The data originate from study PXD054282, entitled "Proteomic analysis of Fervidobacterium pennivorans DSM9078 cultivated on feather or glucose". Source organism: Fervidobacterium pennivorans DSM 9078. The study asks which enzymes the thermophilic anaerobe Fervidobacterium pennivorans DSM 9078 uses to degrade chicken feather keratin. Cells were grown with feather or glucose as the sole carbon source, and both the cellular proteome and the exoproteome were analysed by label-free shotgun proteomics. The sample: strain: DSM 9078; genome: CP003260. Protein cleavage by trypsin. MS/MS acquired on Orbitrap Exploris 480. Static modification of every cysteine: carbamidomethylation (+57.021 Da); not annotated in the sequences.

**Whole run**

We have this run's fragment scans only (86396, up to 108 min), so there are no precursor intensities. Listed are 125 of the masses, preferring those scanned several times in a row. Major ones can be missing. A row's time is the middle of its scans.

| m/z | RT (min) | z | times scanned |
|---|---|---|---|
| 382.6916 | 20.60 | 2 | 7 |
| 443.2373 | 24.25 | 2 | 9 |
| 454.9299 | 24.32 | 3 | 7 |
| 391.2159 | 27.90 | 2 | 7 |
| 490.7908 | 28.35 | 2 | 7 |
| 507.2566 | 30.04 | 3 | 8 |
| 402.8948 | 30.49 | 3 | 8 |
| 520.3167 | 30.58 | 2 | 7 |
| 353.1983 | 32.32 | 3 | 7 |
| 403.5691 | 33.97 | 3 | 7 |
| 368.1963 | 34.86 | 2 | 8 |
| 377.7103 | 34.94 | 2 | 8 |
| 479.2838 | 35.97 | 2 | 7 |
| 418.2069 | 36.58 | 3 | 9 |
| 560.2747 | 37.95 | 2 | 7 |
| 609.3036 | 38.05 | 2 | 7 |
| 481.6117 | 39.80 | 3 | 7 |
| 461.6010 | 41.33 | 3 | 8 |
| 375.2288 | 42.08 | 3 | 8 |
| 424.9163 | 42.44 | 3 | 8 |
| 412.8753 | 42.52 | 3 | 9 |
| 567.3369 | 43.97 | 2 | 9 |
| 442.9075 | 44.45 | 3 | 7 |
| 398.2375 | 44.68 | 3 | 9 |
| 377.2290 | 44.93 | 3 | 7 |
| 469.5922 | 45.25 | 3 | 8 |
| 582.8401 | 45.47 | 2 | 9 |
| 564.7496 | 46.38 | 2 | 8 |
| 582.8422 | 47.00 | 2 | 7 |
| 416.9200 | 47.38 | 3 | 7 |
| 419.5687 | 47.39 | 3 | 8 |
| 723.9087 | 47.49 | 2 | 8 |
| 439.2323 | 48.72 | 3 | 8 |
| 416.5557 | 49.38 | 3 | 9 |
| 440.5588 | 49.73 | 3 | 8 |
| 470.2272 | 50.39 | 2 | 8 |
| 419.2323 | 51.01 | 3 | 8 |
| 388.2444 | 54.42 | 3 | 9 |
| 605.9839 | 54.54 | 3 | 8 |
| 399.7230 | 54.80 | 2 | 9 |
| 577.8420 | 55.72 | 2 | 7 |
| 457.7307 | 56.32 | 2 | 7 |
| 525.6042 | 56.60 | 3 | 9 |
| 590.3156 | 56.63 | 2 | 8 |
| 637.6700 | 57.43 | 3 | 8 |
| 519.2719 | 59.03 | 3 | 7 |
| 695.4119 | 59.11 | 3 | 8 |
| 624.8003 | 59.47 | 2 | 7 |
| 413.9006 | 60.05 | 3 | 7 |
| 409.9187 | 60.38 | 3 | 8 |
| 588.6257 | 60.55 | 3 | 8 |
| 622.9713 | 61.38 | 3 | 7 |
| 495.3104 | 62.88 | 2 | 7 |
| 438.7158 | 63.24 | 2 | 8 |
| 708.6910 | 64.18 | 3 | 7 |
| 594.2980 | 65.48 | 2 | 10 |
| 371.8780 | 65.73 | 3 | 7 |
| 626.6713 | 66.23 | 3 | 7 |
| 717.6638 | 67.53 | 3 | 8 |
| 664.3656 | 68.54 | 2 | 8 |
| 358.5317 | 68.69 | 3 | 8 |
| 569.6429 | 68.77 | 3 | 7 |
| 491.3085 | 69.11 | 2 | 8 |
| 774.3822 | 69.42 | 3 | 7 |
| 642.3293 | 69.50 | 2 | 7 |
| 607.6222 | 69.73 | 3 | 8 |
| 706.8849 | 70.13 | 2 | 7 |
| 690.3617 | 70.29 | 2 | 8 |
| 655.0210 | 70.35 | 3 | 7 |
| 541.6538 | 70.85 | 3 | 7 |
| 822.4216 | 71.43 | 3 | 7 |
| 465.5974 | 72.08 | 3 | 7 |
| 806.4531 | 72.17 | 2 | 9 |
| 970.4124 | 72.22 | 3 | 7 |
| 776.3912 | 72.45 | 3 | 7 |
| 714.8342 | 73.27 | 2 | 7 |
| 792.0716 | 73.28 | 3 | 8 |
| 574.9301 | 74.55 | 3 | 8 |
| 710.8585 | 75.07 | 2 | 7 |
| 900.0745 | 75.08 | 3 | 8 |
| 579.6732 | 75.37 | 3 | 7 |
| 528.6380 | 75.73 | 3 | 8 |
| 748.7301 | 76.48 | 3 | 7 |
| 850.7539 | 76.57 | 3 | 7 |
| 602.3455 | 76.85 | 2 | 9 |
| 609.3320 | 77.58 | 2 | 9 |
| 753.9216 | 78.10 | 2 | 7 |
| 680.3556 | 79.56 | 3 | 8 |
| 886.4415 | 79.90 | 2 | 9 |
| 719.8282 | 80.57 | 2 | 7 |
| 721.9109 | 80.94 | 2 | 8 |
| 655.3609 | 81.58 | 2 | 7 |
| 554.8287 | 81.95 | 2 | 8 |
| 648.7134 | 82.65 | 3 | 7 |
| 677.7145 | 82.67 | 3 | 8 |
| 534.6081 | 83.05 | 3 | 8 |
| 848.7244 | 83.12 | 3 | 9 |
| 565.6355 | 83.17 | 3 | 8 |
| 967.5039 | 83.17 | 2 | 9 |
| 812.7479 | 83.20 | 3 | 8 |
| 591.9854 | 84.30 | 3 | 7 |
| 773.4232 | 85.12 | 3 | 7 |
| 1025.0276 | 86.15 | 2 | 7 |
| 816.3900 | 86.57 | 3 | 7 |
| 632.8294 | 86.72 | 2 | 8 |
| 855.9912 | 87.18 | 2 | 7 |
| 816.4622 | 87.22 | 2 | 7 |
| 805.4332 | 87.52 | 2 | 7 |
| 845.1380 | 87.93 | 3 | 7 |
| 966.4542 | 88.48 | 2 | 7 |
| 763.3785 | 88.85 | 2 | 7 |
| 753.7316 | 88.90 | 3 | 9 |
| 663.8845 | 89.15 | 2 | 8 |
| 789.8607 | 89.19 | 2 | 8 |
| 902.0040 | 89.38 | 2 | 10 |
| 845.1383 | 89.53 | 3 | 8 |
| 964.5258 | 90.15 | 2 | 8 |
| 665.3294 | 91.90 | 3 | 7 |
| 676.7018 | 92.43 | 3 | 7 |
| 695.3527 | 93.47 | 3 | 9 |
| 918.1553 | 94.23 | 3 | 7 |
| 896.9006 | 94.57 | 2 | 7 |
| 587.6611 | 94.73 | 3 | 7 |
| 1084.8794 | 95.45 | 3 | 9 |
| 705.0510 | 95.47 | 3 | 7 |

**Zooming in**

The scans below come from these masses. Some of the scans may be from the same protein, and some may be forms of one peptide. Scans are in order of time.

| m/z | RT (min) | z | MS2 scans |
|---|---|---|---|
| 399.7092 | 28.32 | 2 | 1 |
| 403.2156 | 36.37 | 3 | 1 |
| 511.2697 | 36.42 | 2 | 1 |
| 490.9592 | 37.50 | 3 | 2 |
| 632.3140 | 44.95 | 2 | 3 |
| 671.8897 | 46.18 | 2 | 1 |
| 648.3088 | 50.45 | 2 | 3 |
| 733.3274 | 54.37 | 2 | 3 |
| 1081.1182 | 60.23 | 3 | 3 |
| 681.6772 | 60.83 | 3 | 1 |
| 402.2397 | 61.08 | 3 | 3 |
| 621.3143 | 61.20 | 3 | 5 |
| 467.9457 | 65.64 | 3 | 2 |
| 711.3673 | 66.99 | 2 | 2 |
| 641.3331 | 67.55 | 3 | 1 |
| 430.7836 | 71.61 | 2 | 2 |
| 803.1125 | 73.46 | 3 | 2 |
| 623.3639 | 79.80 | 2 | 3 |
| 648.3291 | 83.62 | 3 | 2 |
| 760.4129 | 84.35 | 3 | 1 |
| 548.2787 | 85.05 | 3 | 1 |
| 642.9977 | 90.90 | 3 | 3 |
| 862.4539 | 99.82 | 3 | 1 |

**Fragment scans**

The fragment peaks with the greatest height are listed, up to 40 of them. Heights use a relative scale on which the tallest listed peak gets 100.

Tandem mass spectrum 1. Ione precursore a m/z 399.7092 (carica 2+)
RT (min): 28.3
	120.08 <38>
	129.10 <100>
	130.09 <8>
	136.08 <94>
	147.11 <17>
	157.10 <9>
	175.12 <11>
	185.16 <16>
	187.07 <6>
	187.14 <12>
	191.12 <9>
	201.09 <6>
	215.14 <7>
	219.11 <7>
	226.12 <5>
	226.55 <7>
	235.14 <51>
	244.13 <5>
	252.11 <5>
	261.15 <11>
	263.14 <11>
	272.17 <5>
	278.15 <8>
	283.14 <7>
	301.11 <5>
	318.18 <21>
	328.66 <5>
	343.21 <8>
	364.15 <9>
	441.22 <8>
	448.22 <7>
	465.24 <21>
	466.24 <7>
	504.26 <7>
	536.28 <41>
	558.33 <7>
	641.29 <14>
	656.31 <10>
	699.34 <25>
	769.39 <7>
Identified fragments:
y1: 147.11
y2: 261.15
y3: 318.18
y4: 465.24
y5: 536.28
y6: 699.34
b2: 263.14
y1-H2O: 129.10
y1-NH3: 130.09
y2-NH3: 244.13
a2: 235.14
internal-AF-CO: 191.12
internal-AF: 219.11
immonium F: 120.08
immonium Y: 136.08
Best match: VYAFGNK
Est. probability: 0.99

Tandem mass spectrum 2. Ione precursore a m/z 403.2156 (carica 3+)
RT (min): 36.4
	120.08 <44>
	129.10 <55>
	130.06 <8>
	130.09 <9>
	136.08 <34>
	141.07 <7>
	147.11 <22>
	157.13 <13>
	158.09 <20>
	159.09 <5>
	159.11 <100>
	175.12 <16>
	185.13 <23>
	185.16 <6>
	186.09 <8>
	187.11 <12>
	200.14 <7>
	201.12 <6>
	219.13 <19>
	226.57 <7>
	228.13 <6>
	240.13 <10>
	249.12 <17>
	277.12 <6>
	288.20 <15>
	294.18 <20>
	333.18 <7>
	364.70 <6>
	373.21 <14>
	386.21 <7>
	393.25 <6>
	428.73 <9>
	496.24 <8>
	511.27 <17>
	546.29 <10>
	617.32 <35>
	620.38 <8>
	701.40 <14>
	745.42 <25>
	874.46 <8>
Identified fragments:
y1: 175.12
y2: 288.20
y4: 546.29
y5: 617.32
y6: 745.42
y6 2+: 373.21
y7: 874.46
y8 2+: 511.27
b2: 187.11
y1-NH3: 158.09
y6-NH3 2+: 364.70
y7-H2O 2+: 428.73
a2: 159.11
internal-KA: 200.14
internal-FE-CO: 249.12
internal-FE: 277.12
immonium F: 120.08
y1-NH3 M+1: 159.09
Best match: SVFEKAEEIR
Est. probability: 0.99

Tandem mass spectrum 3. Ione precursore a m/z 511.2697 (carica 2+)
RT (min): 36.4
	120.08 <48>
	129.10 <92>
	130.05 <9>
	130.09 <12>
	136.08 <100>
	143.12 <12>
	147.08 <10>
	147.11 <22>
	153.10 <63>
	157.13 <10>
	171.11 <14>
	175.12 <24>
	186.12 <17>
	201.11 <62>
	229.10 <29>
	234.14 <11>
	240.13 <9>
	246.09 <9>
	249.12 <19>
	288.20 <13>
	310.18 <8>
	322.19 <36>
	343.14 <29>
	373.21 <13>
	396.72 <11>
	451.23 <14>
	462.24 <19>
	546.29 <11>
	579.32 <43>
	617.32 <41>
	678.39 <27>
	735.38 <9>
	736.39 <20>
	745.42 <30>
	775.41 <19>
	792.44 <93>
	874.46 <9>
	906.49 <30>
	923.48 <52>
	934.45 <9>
Compared with scan 2, this peptide measures about 186.10 Da lighter. Shared peaks include that scan's y1, y2, y4, y5, y6, y6 2+ and y7.
Identified fragments:
y1: 175.12
y2: 288.20
y4: 546.29
y5: 617.32
y6: 745.42
y6 2+: 373.21
y7: 874.46
a2: 249.12
immonium F: 120.08
Best match: FEKAEEIR
Est. probability: 0.99

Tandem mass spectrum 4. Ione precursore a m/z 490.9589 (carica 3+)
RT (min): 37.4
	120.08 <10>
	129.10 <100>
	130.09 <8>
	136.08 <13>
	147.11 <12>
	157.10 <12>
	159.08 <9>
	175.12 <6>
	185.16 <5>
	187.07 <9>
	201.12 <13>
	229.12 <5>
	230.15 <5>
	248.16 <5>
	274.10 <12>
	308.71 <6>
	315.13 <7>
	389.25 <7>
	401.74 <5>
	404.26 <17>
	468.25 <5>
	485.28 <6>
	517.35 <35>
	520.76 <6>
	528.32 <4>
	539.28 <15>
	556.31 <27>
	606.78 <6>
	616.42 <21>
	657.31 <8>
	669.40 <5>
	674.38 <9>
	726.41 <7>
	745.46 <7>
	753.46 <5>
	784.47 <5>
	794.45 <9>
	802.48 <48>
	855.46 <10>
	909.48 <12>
Identified fragments:
y1: 147.11
y3: 404.26
y4: 517.35
y5: 616.42
y5 2+: 308.71
y6: 745.46
y7: 802.48
y7 2+: 401.74
b5: 556.31
b6: 669.40
b7: 726.41
b8: 855.46
y1-H2O: 129.10
y1-NH3: 130.09
y7-H2O: 784.47
b4-NH3: 468.25
b5-NH3: 539.28
a5: 528.32
internal-GE-CO: 159.08
internal-GE: 187.07
internal-EV-CO: 201.12
internal-EV: 229.12
internal-ENA: 315.13
Best match: KIENAIGEVITRK
Est. probability: 0.99

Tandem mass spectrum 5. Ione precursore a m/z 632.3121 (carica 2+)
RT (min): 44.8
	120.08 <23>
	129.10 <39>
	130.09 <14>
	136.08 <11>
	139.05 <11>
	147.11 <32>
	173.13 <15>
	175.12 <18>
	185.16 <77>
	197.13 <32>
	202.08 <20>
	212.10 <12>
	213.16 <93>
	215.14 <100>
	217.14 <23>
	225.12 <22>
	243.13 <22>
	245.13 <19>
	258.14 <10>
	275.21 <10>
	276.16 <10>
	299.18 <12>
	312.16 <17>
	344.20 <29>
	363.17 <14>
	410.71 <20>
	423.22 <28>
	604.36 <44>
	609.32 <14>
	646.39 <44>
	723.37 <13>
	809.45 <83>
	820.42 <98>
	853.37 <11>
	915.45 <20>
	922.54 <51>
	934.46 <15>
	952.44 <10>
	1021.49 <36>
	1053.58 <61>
Identified fragments:
y1: 147.11
y2: 276.16
y3: 423.22
y5: 609.32
y6: 723.37
y7: 820.42
y7 2+: 410.71
y8: 934.46
y9: 1021.49
b2: 243.13
y1-H2O: 129.10
y1-NH3: 130.09
y2-H2O: 258.14
b2-H2O: 225.12
b3-H2O: 312.16
a2: 215.14
immonium F: 120.08
Best match: ELSNPNSVFEK
Est. probability: 0.99

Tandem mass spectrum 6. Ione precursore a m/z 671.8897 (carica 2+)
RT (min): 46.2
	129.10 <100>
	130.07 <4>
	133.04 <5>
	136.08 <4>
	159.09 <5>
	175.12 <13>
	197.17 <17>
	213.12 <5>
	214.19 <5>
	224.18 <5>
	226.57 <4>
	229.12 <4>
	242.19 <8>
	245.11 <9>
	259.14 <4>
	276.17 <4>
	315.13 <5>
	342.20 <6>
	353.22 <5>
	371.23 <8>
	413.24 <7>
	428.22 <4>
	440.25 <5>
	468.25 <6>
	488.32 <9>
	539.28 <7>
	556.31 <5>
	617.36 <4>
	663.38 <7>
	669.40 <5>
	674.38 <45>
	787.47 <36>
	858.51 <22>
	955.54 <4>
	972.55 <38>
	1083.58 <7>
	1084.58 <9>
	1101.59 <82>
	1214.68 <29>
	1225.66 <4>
Relative to scan 4, the neutral mass is about 128.09 Da lighter. The peaks in common include scan 4's b5 and b6. Moved by the same mass: scan 4's y3 to 276.17 (y2 here), y5 to 488.32 (y4 here), y6 to 617.36 (y5 here), y7 to 674.38 (y6 here).
Identified fragments:
y1: 175.12
y2: 276.17
y4: 488.32
y5: 617.36
y6: 674.38
y7: 787.47
y8: 858.51
y9: 972.55
y10: 1101.59
y11: 1214.68
b2: 242.19
b3: 371.23
b5: 556.31
b6: 669.40
y2-NH3: 259.14
y10-H2O: 1083.58
y10-NH3: 1084.58
b2-H2O: 224.18
b3-H2O: 353.22
b4-NH3: 468.25
b5-NH3: 539.28
a2: 214.19
parent-NH3 2+: 663.38
internal-EV: 229.12
internal-ENA: 315.13
internal-EVI: 342.20
internal-IENA: 428.22
Best match: KIENAIGEVITR
Est. probability: 0.99

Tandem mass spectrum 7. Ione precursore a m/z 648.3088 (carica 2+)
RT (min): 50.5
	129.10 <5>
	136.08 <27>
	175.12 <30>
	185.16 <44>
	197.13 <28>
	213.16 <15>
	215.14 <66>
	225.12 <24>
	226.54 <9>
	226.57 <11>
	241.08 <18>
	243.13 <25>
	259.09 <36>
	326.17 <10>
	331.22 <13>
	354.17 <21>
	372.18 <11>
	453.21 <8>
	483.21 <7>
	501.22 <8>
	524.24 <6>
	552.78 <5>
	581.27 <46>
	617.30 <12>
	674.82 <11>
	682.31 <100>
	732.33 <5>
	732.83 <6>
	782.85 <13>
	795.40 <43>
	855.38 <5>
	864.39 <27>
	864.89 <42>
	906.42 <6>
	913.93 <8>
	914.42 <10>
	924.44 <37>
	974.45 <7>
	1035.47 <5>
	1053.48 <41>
Identified fragments:
y1: 175.12
y3: 453.21
y4: 524.24
y5: 581.27
y6: 682.31
y7: 795.40
y8: 924.44
y9: 1053.48
b2: 243.13
b3: 372.18
b4: 501.22
y9-H2O: 1035.47
b2-H2O: 225.12
b3-H2O: 354.17
b4-H2O: 483.21
a2: 215.14
internal-EE-H2O: 241.08
internal-EE: 259.09
immonium Y: 136.08
Best match: ELEEITGAYDR
Est. probability: 0.99

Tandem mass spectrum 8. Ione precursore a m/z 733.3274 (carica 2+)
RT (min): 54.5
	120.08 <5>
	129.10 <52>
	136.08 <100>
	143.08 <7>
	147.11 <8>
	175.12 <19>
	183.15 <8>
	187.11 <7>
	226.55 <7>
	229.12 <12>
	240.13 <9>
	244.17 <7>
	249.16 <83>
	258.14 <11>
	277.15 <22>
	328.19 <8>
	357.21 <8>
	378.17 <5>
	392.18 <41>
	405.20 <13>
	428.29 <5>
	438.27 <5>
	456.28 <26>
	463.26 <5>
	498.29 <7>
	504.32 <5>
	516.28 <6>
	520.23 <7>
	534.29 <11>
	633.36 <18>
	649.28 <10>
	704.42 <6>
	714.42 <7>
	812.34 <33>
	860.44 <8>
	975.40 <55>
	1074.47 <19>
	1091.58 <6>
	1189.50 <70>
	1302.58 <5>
Identified fragments:
y1: 175.12
y4: 520.23
y5: 649.28
y6: 812.34
y7: 975.40
y8: 1074.47
y9: 1189.50
y10: 1302.58
b2: 277.15
b3: 392.18
a2: 249.16
internal-ID: 229.12
internal-IDV: 328.19
internal-DVY: 378.17
immonium Y: 136.08
Best match: YIDVYYEDTER
Est. probability: 0.99

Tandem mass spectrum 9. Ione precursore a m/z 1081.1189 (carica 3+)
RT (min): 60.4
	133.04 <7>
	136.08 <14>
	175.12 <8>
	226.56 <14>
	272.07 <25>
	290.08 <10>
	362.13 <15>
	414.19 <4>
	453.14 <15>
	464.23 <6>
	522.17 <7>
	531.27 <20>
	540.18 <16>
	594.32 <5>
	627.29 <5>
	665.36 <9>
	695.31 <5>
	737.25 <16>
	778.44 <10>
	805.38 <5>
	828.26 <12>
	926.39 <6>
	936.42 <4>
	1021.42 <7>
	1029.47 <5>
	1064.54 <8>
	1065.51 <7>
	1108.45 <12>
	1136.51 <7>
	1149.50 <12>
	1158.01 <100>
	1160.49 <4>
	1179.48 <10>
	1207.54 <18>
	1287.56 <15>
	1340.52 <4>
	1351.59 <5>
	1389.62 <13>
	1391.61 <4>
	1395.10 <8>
Identified fragments: nothing assigned
Best match: no peptide assigned

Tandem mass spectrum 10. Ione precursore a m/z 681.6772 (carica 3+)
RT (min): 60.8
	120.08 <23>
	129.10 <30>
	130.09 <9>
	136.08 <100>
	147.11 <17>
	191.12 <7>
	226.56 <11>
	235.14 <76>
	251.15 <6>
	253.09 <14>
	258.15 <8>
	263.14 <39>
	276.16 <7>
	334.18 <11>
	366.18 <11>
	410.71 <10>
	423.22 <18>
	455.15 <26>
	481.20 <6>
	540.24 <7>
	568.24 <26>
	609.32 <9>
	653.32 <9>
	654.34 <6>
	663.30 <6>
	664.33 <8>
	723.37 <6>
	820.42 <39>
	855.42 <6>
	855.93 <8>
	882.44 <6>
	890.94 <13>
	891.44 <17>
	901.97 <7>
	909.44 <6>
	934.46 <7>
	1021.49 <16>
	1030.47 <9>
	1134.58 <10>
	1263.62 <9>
Compared with scan 5, the neutral mass is about 779.40 Da heavier. Recurring here: that scan's y2, y3, y5, y6, y7, y7 2+, y8 and y9.
Identified fragments:
y1: 147.11
y2: 276.16
y3: 423.22
y5: 609.32
y6: 723.37
y7: 820.42
y7 2+: 410.71
y8: 934.46
y9: 1021.49
y10: 1134.58
y11: 1263.62
y15 2+: 855.42
y16 2+: 890.94
b2: 263.14
b3: 334.18
y1-H2O: 129.10
y1-NH3: 130.09
y2-H2O: 258.15
b8-H2O: 891.44
a2: 235.14
immonium F: 120.08
immonium Y: 136.08
Best match: VYAFGNKELSNPNSVFEK
Est. probability: 0.99

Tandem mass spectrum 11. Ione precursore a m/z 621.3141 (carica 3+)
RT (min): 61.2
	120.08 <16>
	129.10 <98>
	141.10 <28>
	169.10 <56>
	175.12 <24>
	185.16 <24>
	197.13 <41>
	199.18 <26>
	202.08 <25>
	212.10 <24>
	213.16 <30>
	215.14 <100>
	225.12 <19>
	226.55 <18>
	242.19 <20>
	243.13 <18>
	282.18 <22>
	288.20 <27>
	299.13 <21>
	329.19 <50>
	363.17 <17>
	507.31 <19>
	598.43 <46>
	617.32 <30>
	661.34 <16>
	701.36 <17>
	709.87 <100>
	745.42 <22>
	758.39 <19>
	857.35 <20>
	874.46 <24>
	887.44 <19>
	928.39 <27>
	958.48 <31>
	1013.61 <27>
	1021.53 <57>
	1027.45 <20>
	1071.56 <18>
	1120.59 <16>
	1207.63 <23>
Compared with scan 5, this peptide measures about 598.31 Da heavier. Shared peaks include that scan's b2. Shifted by that mass, divided by the ion's charge: scan 5's y1 to 745.42 (y6 here), y2 to 874.46 (y7 here), y3 to 1021.53 (y8 here), y5 to 1207.63 (y10 here), y7 2+ to 709.87 (y12 2+ here).
Identified fragments:
y1: 175.12
y2: 288.20
y5: 617.32
y6: 745.42
y7: 874.46
y8: 1021.53
y9: 1120.59
y10: 1207.63
y11 2+: 661.34
y12 2+: 709.87
b2: 243.13
y12-NH3 2+: 701.36
b2-H2O: 225.12
a2: 215.14
internal-SN: 202.08
internal-NP: 212.10
internal-SNP: 299.13
immonium F: 120.08
Best match: ELSNPNSVFEKAEEIR
Est. probability: 0.99

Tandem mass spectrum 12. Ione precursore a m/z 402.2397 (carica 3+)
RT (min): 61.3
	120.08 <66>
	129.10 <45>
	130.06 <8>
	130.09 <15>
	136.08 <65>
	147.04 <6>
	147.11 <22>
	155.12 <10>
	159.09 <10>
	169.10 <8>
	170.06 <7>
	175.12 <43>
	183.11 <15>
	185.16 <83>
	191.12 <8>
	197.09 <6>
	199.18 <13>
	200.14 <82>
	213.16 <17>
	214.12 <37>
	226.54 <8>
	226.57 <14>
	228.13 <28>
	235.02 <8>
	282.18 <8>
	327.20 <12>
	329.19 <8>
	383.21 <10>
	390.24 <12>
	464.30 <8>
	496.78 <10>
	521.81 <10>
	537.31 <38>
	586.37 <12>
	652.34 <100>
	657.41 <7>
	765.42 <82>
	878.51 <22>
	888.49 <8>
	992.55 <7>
Identified fragments:
y1: 175.12
y3: 390.24
y4: 537.31
y5: 652.34
y6: 765.42
y6 2+: 383.21
y7: 878.51
y8: 992.55
y8 2+: 496.78
b2: 213.16
b3: 327.20
a2: 185.16
internal-NL-CO: 200.14
internal-VN: 214.12
internal-NL: 228.13
immonium F: 120.08
Best match: IVNLIDFSKR
Est. probability: 0.99

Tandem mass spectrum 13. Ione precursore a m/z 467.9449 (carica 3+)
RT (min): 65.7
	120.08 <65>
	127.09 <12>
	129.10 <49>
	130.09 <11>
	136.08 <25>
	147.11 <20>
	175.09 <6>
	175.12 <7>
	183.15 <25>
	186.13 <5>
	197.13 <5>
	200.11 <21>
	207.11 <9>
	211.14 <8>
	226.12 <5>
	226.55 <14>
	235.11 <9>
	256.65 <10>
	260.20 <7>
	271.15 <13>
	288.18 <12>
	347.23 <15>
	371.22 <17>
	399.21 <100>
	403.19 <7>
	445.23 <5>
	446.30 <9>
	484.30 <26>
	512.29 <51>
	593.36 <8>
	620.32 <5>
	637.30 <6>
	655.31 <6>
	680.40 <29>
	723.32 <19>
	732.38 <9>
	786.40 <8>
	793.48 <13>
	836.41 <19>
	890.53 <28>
Identified fragments:
y1: 147.11
y2: 260.20
y3: 347.23
y4: 446.30
y5: 593.36
y6: 680.40
y7: 793.48
y8: 890.53
b2: 271.15
b3: 399.21
b3 2+: 200.11
b4: 512.29
b4 2+: 256.65
y1-H2O: 129.10
y1-NH3: 130.09
a3: 371.22
a4: 484.30
internal-LP-CO: 183.15
internal-SF-CO: 207.11
internal-LP: 211.14
internal-SF: 235.11
immonium F: 120.08
Best match: RNQLPLSFVSIK
Est. probability: 0.99

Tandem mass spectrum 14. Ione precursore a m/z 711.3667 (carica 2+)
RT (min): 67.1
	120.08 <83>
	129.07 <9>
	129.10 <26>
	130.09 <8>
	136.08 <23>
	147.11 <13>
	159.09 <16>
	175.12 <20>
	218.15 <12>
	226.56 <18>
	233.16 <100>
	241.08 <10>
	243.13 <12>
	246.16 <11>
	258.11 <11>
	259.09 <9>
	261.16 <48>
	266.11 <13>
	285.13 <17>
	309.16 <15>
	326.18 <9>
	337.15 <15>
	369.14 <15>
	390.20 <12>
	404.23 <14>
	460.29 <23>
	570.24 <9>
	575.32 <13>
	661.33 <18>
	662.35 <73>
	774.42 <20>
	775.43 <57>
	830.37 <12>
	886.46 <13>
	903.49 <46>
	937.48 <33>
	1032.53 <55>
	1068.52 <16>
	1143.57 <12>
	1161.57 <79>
Identified fragments:
y1: 175.12
y2: 246.16
y4: 460.29
y5: 575.32
y6: 662.35
y7: 775.43
y8: 903.49
y9: 1032.53
y10: 1161.57
b2: 261.16
b3: 390.20
y8-NH3: 886.46
y10-H2O: 1143.57
a2: 233.16
internal-EE-H2O: 241.08
internal-LE: 243.13
internal-EQ: 258.11
internal-EE: 259.09
immonium F: 120.08
Best match: FLEEQLSDTIAR
Est. probability: 0.99

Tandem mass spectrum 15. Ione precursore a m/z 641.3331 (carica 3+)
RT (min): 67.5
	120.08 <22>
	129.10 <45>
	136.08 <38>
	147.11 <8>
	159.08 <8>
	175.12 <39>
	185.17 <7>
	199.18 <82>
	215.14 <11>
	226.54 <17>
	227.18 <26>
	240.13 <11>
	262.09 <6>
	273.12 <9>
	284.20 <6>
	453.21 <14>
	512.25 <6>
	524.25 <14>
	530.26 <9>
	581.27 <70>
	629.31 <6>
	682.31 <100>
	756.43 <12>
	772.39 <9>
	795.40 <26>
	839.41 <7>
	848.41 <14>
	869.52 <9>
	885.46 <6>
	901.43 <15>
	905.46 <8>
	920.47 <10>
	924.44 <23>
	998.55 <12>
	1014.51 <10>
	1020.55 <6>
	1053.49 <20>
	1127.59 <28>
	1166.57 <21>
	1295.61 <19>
Relative to scan 7, the neutral mass is about 626.37 Da heavier. Recurring here: scan 7's y1, y3, y4, y5, y6, y7, y8 and y9. Moved by the same mass: that scan's b2 to 869.52 (b8 here), b3 to 998.55 (b9 here), b4 to 1127.59 (b10 here).
Identified fragments:
y1: 175.12
y3: 453.21
y4: 524.25
y5: 581.27
y6: 682.31
y7: 795.40
y8: 924.44
y9: 1053.49
y10: 1166.57
y11: 1295.61
y15 2+: 848.41
b2: 227.18
b3: 284.20
b7: 756.43
b8: 869.52
b9: 998.55
b10: 1127.59
y2-NH3: 273.12
y15-H2O 2+: 839.41
a2: 199.18
internal-TG: 159.08
internal-IT: 215.14
immonium Y: 136.08
Best match: LLGSQKELEEITGAYDR
Est. probability: 0.99

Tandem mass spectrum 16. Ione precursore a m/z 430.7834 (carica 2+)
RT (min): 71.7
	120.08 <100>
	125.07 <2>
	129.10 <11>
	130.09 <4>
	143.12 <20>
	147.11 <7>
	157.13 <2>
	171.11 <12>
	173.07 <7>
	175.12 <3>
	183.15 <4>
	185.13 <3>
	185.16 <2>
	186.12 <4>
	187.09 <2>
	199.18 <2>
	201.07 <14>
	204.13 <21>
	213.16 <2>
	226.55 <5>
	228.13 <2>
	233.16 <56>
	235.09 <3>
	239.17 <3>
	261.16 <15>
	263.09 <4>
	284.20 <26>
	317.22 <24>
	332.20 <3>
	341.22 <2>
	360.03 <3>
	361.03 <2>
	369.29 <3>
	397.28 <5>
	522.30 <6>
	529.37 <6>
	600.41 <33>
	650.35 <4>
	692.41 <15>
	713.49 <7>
Identified fragments:
y1: 147.11
y2: 204.13
y3: 317.22
y5: 529.37
y6: 600.41
y7: 713.49
b2: 261.16
b3: 332.20
y1-H2O: 129.10
y1-NH3: 130.09
y2-H2O: 186.12
a2: 233.16
internal-LA-CO: 157.13
internal-LA: 185.13
internal-VI-CO: 185.16
internal-VI: 213.16
internal-LAV: 284.20
internal-LAVI: 397.28
immonium F: 120.08
Best match: FLAVILGK
Est. probability: 0.99
Probable co-eluting peptide: GIGISFLR, charge 2, m/z 431.76; its peaks: b2 171.11, y1 175.12, b3 228.13, b4 341.22, y4 522.30, y6 692.41

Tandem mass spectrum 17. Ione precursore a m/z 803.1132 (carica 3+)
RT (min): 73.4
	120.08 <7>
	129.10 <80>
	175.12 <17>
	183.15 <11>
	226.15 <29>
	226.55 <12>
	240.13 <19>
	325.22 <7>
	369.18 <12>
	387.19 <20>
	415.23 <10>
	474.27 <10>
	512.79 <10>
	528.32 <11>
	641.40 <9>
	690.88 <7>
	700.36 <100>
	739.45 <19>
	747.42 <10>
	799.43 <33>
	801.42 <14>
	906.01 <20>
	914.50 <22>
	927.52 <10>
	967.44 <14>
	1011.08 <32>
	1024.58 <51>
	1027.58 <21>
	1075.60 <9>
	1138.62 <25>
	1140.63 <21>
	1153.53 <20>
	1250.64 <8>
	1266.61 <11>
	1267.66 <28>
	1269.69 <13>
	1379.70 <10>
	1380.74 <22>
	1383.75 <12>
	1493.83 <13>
Identified fragments:
y1: 175.12
y4: 474.27
y6: 700.36
y7: 799.43
y8: 927.52
y9: 1024.58
y9 2+: 512.79
y10: 1138.62
y11: 1267.66
y12: 1380.74
y12 2+: 690.88
y13: 1493.83
y13 2+: 747.42
y16 2+: 906.01
y18 2+: 1011.08
y19 2+: 1075.60
b3: 387.19
b7: 801.42
b8: 914.50
b9: 1027.58
b12: 1383.75
y11-NH3: 1250.64
b2-H2O: 240.13
b3-H2O: 369.18
internal-PK: 226.15
internal-PKV: 325.22
internal-PIGF: 415.23
internal-PIGFI: 528.32
internal-PIGFII: 641.40
immonium F: 120.08
Best match: KEEPIGFIIIENPKVPEVAER
Est. probability: 0.99

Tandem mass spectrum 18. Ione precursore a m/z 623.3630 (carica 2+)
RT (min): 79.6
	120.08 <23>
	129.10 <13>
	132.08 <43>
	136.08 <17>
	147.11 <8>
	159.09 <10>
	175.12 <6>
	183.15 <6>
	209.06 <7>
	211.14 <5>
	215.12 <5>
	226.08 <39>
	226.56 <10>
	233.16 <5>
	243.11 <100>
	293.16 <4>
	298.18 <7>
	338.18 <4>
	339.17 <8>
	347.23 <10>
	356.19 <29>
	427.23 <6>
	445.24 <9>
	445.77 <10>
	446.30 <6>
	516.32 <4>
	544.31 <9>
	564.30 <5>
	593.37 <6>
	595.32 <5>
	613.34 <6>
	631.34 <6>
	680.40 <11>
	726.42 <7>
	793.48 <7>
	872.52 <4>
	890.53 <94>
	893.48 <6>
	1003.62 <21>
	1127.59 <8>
Relative to scan 13, the neutral mass is about 156.10 Da lighter. Shared peaks include scan 13's y1, y3, y5, y6, y7 and y8. Moved by the same mass: that scan's b3 to 243.11 (b2 here), b4 to 356.19 (b3 here).
Identified fragments:
y1: 147.11
y3: 347.23
y5: 593.37
y6: 680.40
y7: 793.48
y8: 890.53
y8 2+: 445.77
y9: 1003.62
b2: 243.11
b3: 356.19
y1-H2O: 129.10
y8-H2O: 872.52
b2-NH3: 226.08
b3-H2O: 338.18
b3-NH3: 339.17
a2: 215.12
internal-LP-CO: 183.15
internal-LP: 211.14
internal-PLS: 298.18
internal-PLSF: 445.24
internal-PLSFV: 544.31
internal-PLSFVS: 631.34
immonium F: 120.08
Best match: NQLPLSFVSIK
Est. probability: 0.99

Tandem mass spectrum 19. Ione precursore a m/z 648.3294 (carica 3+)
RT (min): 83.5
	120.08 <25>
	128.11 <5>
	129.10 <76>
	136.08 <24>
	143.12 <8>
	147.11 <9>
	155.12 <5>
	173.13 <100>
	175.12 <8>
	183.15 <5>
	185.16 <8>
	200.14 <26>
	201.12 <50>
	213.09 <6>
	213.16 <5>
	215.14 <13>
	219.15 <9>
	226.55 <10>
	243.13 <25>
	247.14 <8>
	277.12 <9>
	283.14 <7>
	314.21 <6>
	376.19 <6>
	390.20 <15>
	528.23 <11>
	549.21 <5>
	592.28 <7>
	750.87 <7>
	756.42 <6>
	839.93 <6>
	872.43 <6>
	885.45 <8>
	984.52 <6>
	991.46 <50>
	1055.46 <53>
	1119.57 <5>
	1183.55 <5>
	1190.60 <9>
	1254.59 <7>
Identified fragments:
y1: 175.12
y8: 1055.46
y8 2+: 528.23
y9: 1183.55
y9 2+: 592.28
y10: 1254.59
y12 2+: 750.87
b2: 201.12
b3: 314.21
y8-CH4SO: 991.46
y10-CH4SO: 1190.60
a2: 173.13
internal-VL-CO: 185.16
internal-AK: 200.14
internal-VL: 213.16
internal-LE-CO: 215.14
internal-FV-CO: 219.15
internal-LE: 243.13
internal-FV: 247.14
internal-EF: 277.12
internal-EFV: 376.19
internal-LEF: 390.20
immonium F: 120.08
Best match: TVLEFVAKPFSM(ox)EWSR
Est. probability: 0.90

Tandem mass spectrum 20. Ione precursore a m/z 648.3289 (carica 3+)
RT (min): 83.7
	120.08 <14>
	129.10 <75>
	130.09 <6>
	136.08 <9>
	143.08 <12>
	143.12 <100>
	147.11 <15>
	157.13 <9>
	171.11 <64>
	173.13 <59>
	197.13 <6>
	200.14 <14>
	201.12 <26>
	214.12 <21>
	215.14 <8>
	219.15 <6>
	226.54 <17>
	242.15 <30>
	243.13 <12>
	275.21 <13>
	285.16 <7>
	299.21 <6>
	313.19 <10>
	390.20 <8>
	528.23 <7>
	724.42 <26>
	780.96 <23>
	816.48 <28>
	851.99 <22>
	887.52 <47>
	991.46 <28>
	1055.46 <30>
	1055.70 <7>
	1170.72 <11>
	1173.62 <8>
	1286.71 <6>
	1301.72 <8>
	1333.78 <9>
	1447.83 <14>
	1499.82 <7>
Same precursor as scan 19 and at about the same time. Shared peaks include that scan's b2, y8 and y8 2+.
Identified fragments:
y8: 1055.46
y8 2+: 528.23
b2: 201.12
y8-CH4SO: 991.46
a2: 173.13
immonium F: 120.08
Best match: TVLEFVAKPFSM(ox)EWSR
Est. probability: 0.60

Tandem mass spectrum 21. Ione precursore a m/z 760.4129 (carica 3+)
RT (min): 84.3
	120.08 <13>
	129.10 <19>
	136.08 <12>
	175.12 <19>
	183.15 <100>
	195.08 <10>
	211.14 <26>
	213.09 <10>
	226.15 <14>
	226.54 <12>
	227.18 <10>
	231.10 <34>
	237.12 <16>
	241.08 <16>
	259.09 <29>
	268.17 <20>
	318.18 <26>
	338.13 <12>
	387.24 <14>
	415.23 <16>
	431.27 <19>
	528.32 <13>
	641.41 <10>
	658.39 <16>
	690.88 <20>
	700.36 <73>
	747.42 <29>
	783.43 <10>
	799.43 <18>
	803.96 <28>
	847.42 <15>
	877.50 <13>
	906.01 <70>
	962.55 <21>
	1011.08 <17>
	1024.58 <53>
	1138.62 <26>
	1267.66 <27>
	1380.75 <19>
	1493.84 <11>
Relative to scan 17, the neutral mass is about 128.10 Da lighter. The peaks in common include that scan's y10, y11, y12, y12 2+, y13, y13 2+, y16 2+ and y18 2+. Moved by the same mass: scan 17's b3 to 259.09 (b2 here).
Identified fragments:
y1: 175.12
y6: 700.36
y7: 799.43
y9: 1024.58
y10: 1138.62
y11: 1267.66
y12: 1380.75
y12 2+: 690.88
y13: 1493.84
y13 2+: 747.42
y14 2+: 803.96
y15 2+: 877.50
y16 2+: 906.01
y17 2+: 962.55
y18 2+: 1011.08
b2: 259.09
b2-H2O: 241.08
b3-H2O: 338.13
a2: 231.10
internal-PI-CO: 183.15
internal-PI: 211.14
internal-PK: 226.15
internal-II: 227.18
internal-PIG: 268.17
internal-IGF: 318.18
internal-PIGF: 415.23
internal-IGFI: 431.27
internal-PIGFI: 528.32
internal-PIGFII: 641.41
immonium F: 120.08
Best match: EEPIGFIIIENPKVPEVAER
Est. probability: 0.99

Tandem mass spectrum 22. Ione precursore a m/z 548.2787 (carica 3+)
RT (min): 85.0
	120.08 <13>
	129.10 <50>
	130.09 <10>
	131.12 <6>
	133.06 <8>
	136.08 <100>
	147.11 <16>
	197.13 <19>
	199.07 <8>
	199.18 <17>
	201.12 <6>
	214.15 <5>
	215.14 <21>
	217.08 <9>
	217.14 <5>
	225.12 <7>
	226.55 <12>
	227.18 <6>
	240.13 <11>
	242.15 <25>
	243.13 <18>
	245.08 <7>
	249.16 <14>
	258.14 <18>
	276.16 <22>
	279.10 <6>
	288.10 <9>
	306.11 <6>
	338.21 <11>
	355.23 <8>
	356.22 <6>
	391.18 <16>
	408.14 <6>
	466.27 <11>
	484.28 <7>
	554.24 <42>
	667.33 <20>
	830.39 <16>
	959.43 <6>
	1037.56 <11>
Identified fragments:
y1: 147.11
y2: 276.16
y3: 391.18
y4: 554.24
y5: 667.33
y6: 830.39
y7: 959.43
b2: 243.13
b3: 356.22
b4: 484.28
y1-H2O: 129.10
y1-NH3: 130.09
y2-H2O: 258.14
b2-H2O: 225.12
b3-H2O: 338.21
b4-H2O: 466.27
a2: 215.14
internal-SE-H2O: 199.07
internal-IL-CO: 199.18
internal-LS: 201.12
internal-LQ-CO: 214.15
internal-SE: 217.08
internal-IL: 227.18
internal-LQ: 242.15
internal-DE: 245.08
internal-YD: 279.10
internal-ILQ: 355.23
internal-YDE: 408.14
immonium Y: 136.08
Best match: EILQLSEYIYDEK
Est. probability: 0.99

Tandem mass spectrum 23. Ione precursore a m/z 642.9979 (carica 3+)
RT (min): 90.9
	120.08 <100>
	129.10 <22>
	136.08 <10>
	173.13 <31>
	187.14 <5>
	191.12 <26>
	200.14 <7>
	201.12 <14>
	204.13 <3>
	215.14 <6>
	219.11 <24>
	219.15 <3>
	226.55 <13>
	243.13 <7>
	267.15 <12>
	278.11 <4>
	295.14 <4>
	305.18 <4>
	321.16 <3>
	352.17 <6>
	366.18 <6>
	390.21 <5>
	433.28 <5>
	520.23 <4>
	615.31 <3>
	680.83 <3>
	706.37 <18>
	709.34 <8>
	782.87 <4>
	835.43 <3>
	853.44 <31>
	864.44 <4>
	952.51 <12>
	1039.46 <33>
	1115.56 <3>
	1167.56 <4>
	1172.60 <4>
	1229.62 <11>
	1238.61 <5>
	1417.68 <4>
Compared with scan 19, this peptide measures about 15.99 Da lighter. The peaks in common include that scan's b2. Moved by the same mass, divided by the ion's charge: scan 19's y8 to 1039.46, y8 2+ to 520.23, y9 to 1167.56, y10 to 1238.61.
Identified fragments:
y8: 1039.46
y8 2+: 520.23
y9: 1167.56
y10: 1238.61
b2: 201.12
a2: 173.13
internal-AK: 200.14
internal-LE-CO: 215.14
internal-LE: 243.13
immonium F: 120.08
Best match: TVLEFVAKPFSMEWSR
Est. probability: 0.90

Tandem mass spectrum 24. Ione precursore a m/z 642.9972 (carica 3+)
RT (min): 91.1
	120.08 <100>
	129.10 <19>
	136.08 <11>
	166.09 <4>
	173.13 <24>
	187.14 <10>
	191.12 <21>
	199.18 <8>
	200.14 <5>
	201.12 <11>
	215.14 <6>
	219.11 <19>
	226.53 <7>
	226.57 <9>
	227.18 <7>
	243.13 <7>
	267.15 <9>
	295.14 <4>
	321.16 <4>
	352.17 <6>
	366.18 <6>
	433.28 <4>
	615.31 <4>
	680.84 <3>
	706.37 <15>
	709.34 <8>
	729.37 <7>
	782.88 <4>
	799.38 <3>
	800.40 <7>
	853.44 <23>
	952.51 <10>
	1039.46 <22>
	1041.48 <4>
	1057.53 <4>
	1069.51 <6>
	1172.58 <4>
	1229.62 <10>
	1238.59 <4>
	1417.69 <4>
The same precursor as scan 23 and at about the same time. Shared peaks include scan 23's b2, y8 and y10.
Identified fragments:
y8: 1039.46
y10: 1238.59
b2: 201.12
a2: 173.13
immonium F: 120.08
Best match: TVLEFVAKPFSMEWSR
Est. probability: 0.60

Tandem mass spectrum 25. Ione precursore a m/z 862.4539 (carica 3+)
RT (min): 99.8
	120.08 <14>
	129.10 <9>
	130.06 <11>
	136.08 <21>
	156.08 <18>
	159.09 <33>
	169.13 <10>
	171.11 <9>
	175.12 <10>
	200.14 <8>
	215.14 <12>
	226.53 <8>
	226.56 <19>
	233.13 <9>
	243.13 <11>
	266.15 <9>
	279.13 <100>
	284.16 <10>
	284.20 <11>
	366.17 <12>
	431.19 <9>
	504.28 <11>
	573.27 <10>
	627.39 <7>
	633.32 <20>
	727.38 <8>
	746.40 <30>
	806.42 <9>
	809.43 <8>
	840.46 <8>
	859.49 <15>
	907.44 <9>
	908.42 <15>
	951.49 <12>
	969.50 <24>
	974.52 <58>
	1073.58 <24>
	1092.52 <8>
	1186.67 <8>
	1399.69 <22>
Identified fragments:
y1: 175.12
y4: 504.28
y5: 633.32
y6: 746.40
y7: 859.49
y8: 974.52
y9: 1073.58
y10: 1186.67
b2: 243.13
b6: 727.38
b7: 840.46
b8: 969.50
b12: 1399.69
b14 2+: 806.42
b8-H2O: 951.49
a2: 215.14
internal-EPFG: 431.19
immonium F: 120.08
immonium Y: 136.08
Best match: ELYALHIEPFGELVDILEESLR
Est. probability: 0.99

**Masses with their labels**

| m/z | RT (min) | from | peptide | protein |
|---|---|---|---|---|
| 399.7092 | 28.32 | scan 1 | VYAFGNK | CheY-like receiver domain-containing protein (H9UD14) |
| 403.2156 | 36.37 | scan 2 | SVFEKAEEIR | CheY-like receiver domain-containing protein (H9UD14) |
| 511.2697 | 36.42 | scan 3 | FEKAEEIR | CheY-like receiver domain-containing protein (H9UD14) |
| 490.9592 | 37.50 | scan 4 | KIENAIGEVITRK | CheY-like receiver domain-containing protein (H9UD14) |
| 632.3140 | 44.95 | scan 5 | ELSNPNSVFEK | CheY-like receiver domain-containing protein (H9UD14) |
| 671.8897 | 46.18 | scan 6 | KIENAIGEVITR | CheY-like receiver domain-containing protein (H9UD14) |
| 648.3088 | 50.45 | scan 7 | ELEEITGAYDR | CheY-like receiver domain-containing protein (H9UD14) |
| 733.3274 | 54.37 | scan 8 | YIDVYYEDTER | CheY-like receiver domain-containing protein (H9UD14) |
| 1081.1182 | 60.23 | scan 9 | not assigned | - |
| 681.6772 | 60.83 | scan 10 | VYAFGNKELSNPNSVFEK | CheY-like receiver domain-containing protein (H9UD14) |
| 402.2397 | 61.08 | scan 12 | IVNLIDFSKR | CheY-like receiver domain-containing protein (H9UD14) |
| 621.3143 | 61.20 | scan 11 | ELSNPNSVFEKAEEIR | CheY-like receiver domain-containing protein (H9UD14) |
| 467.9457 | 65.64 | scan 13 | RNQLPLSFVSIK | CheY-like receiver domain-containing protein (H9UD14) |
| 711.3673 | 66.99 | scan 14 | FLEEQLSDTIAR | CheY-like receiver domain-containing protein (H9UD14) |
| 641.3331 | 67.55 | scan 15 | LLGSQKELEEITGAYDR | CheY-like receiver domain-containing protein (H9UD14) |
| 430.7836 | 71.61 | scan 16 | FLAVILGK | CheY-like receiver domain-containing protein (H9UD14) |
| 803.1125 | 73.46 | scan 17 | KEEPIGFIIIENPKVPEVAER | CheY-like receiver domain-containing protein (H9UD14) |
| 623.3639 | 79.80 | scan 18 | NQLPLSFVSIK | CheY-like receiver domain-containing protein (H9UD14) |
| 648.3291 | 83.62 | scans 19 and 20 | TVLEFVAKPFSM(ox)EWSR | CheY-like receiver domain-containing protein (H9UD14) |
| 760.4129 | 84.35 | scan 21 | EEPIGFIIIENPKVPEVAER | CheY-like receiver domain-containing protein (H9UD14) |
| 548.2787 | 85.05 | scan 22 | EILQLSEYIYDEK | CheY-like receiver domain-containing protein (H9UD14) |
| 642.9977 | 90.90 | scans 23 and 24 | TVLEFVAKPFSMEWSR | CheY-like receiver domain-containing protein (H9UD14) |
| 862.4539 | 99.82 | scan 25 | ELYALHIEPFGELVDILEESLR | CheY-like receiver domain-containing protein (H9UD14) |

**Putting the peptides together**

- Scans 1, 2, 3, 4, 5, 6, 7, 8, 10, 11, 12, 13, 14, 15, 16, 17, 18, 19, 21, 22, 23 and 25: 21 peptides of CheY-like receiver domain-containing protein (Ferpe_1330, H9UD14). These scans cover residues 114-151, 158-170, 201-223, 230-273, 294-310, 317-337, 363-374 and 380-387 of its 436 residues. Scans 20 and 24 may belong here too.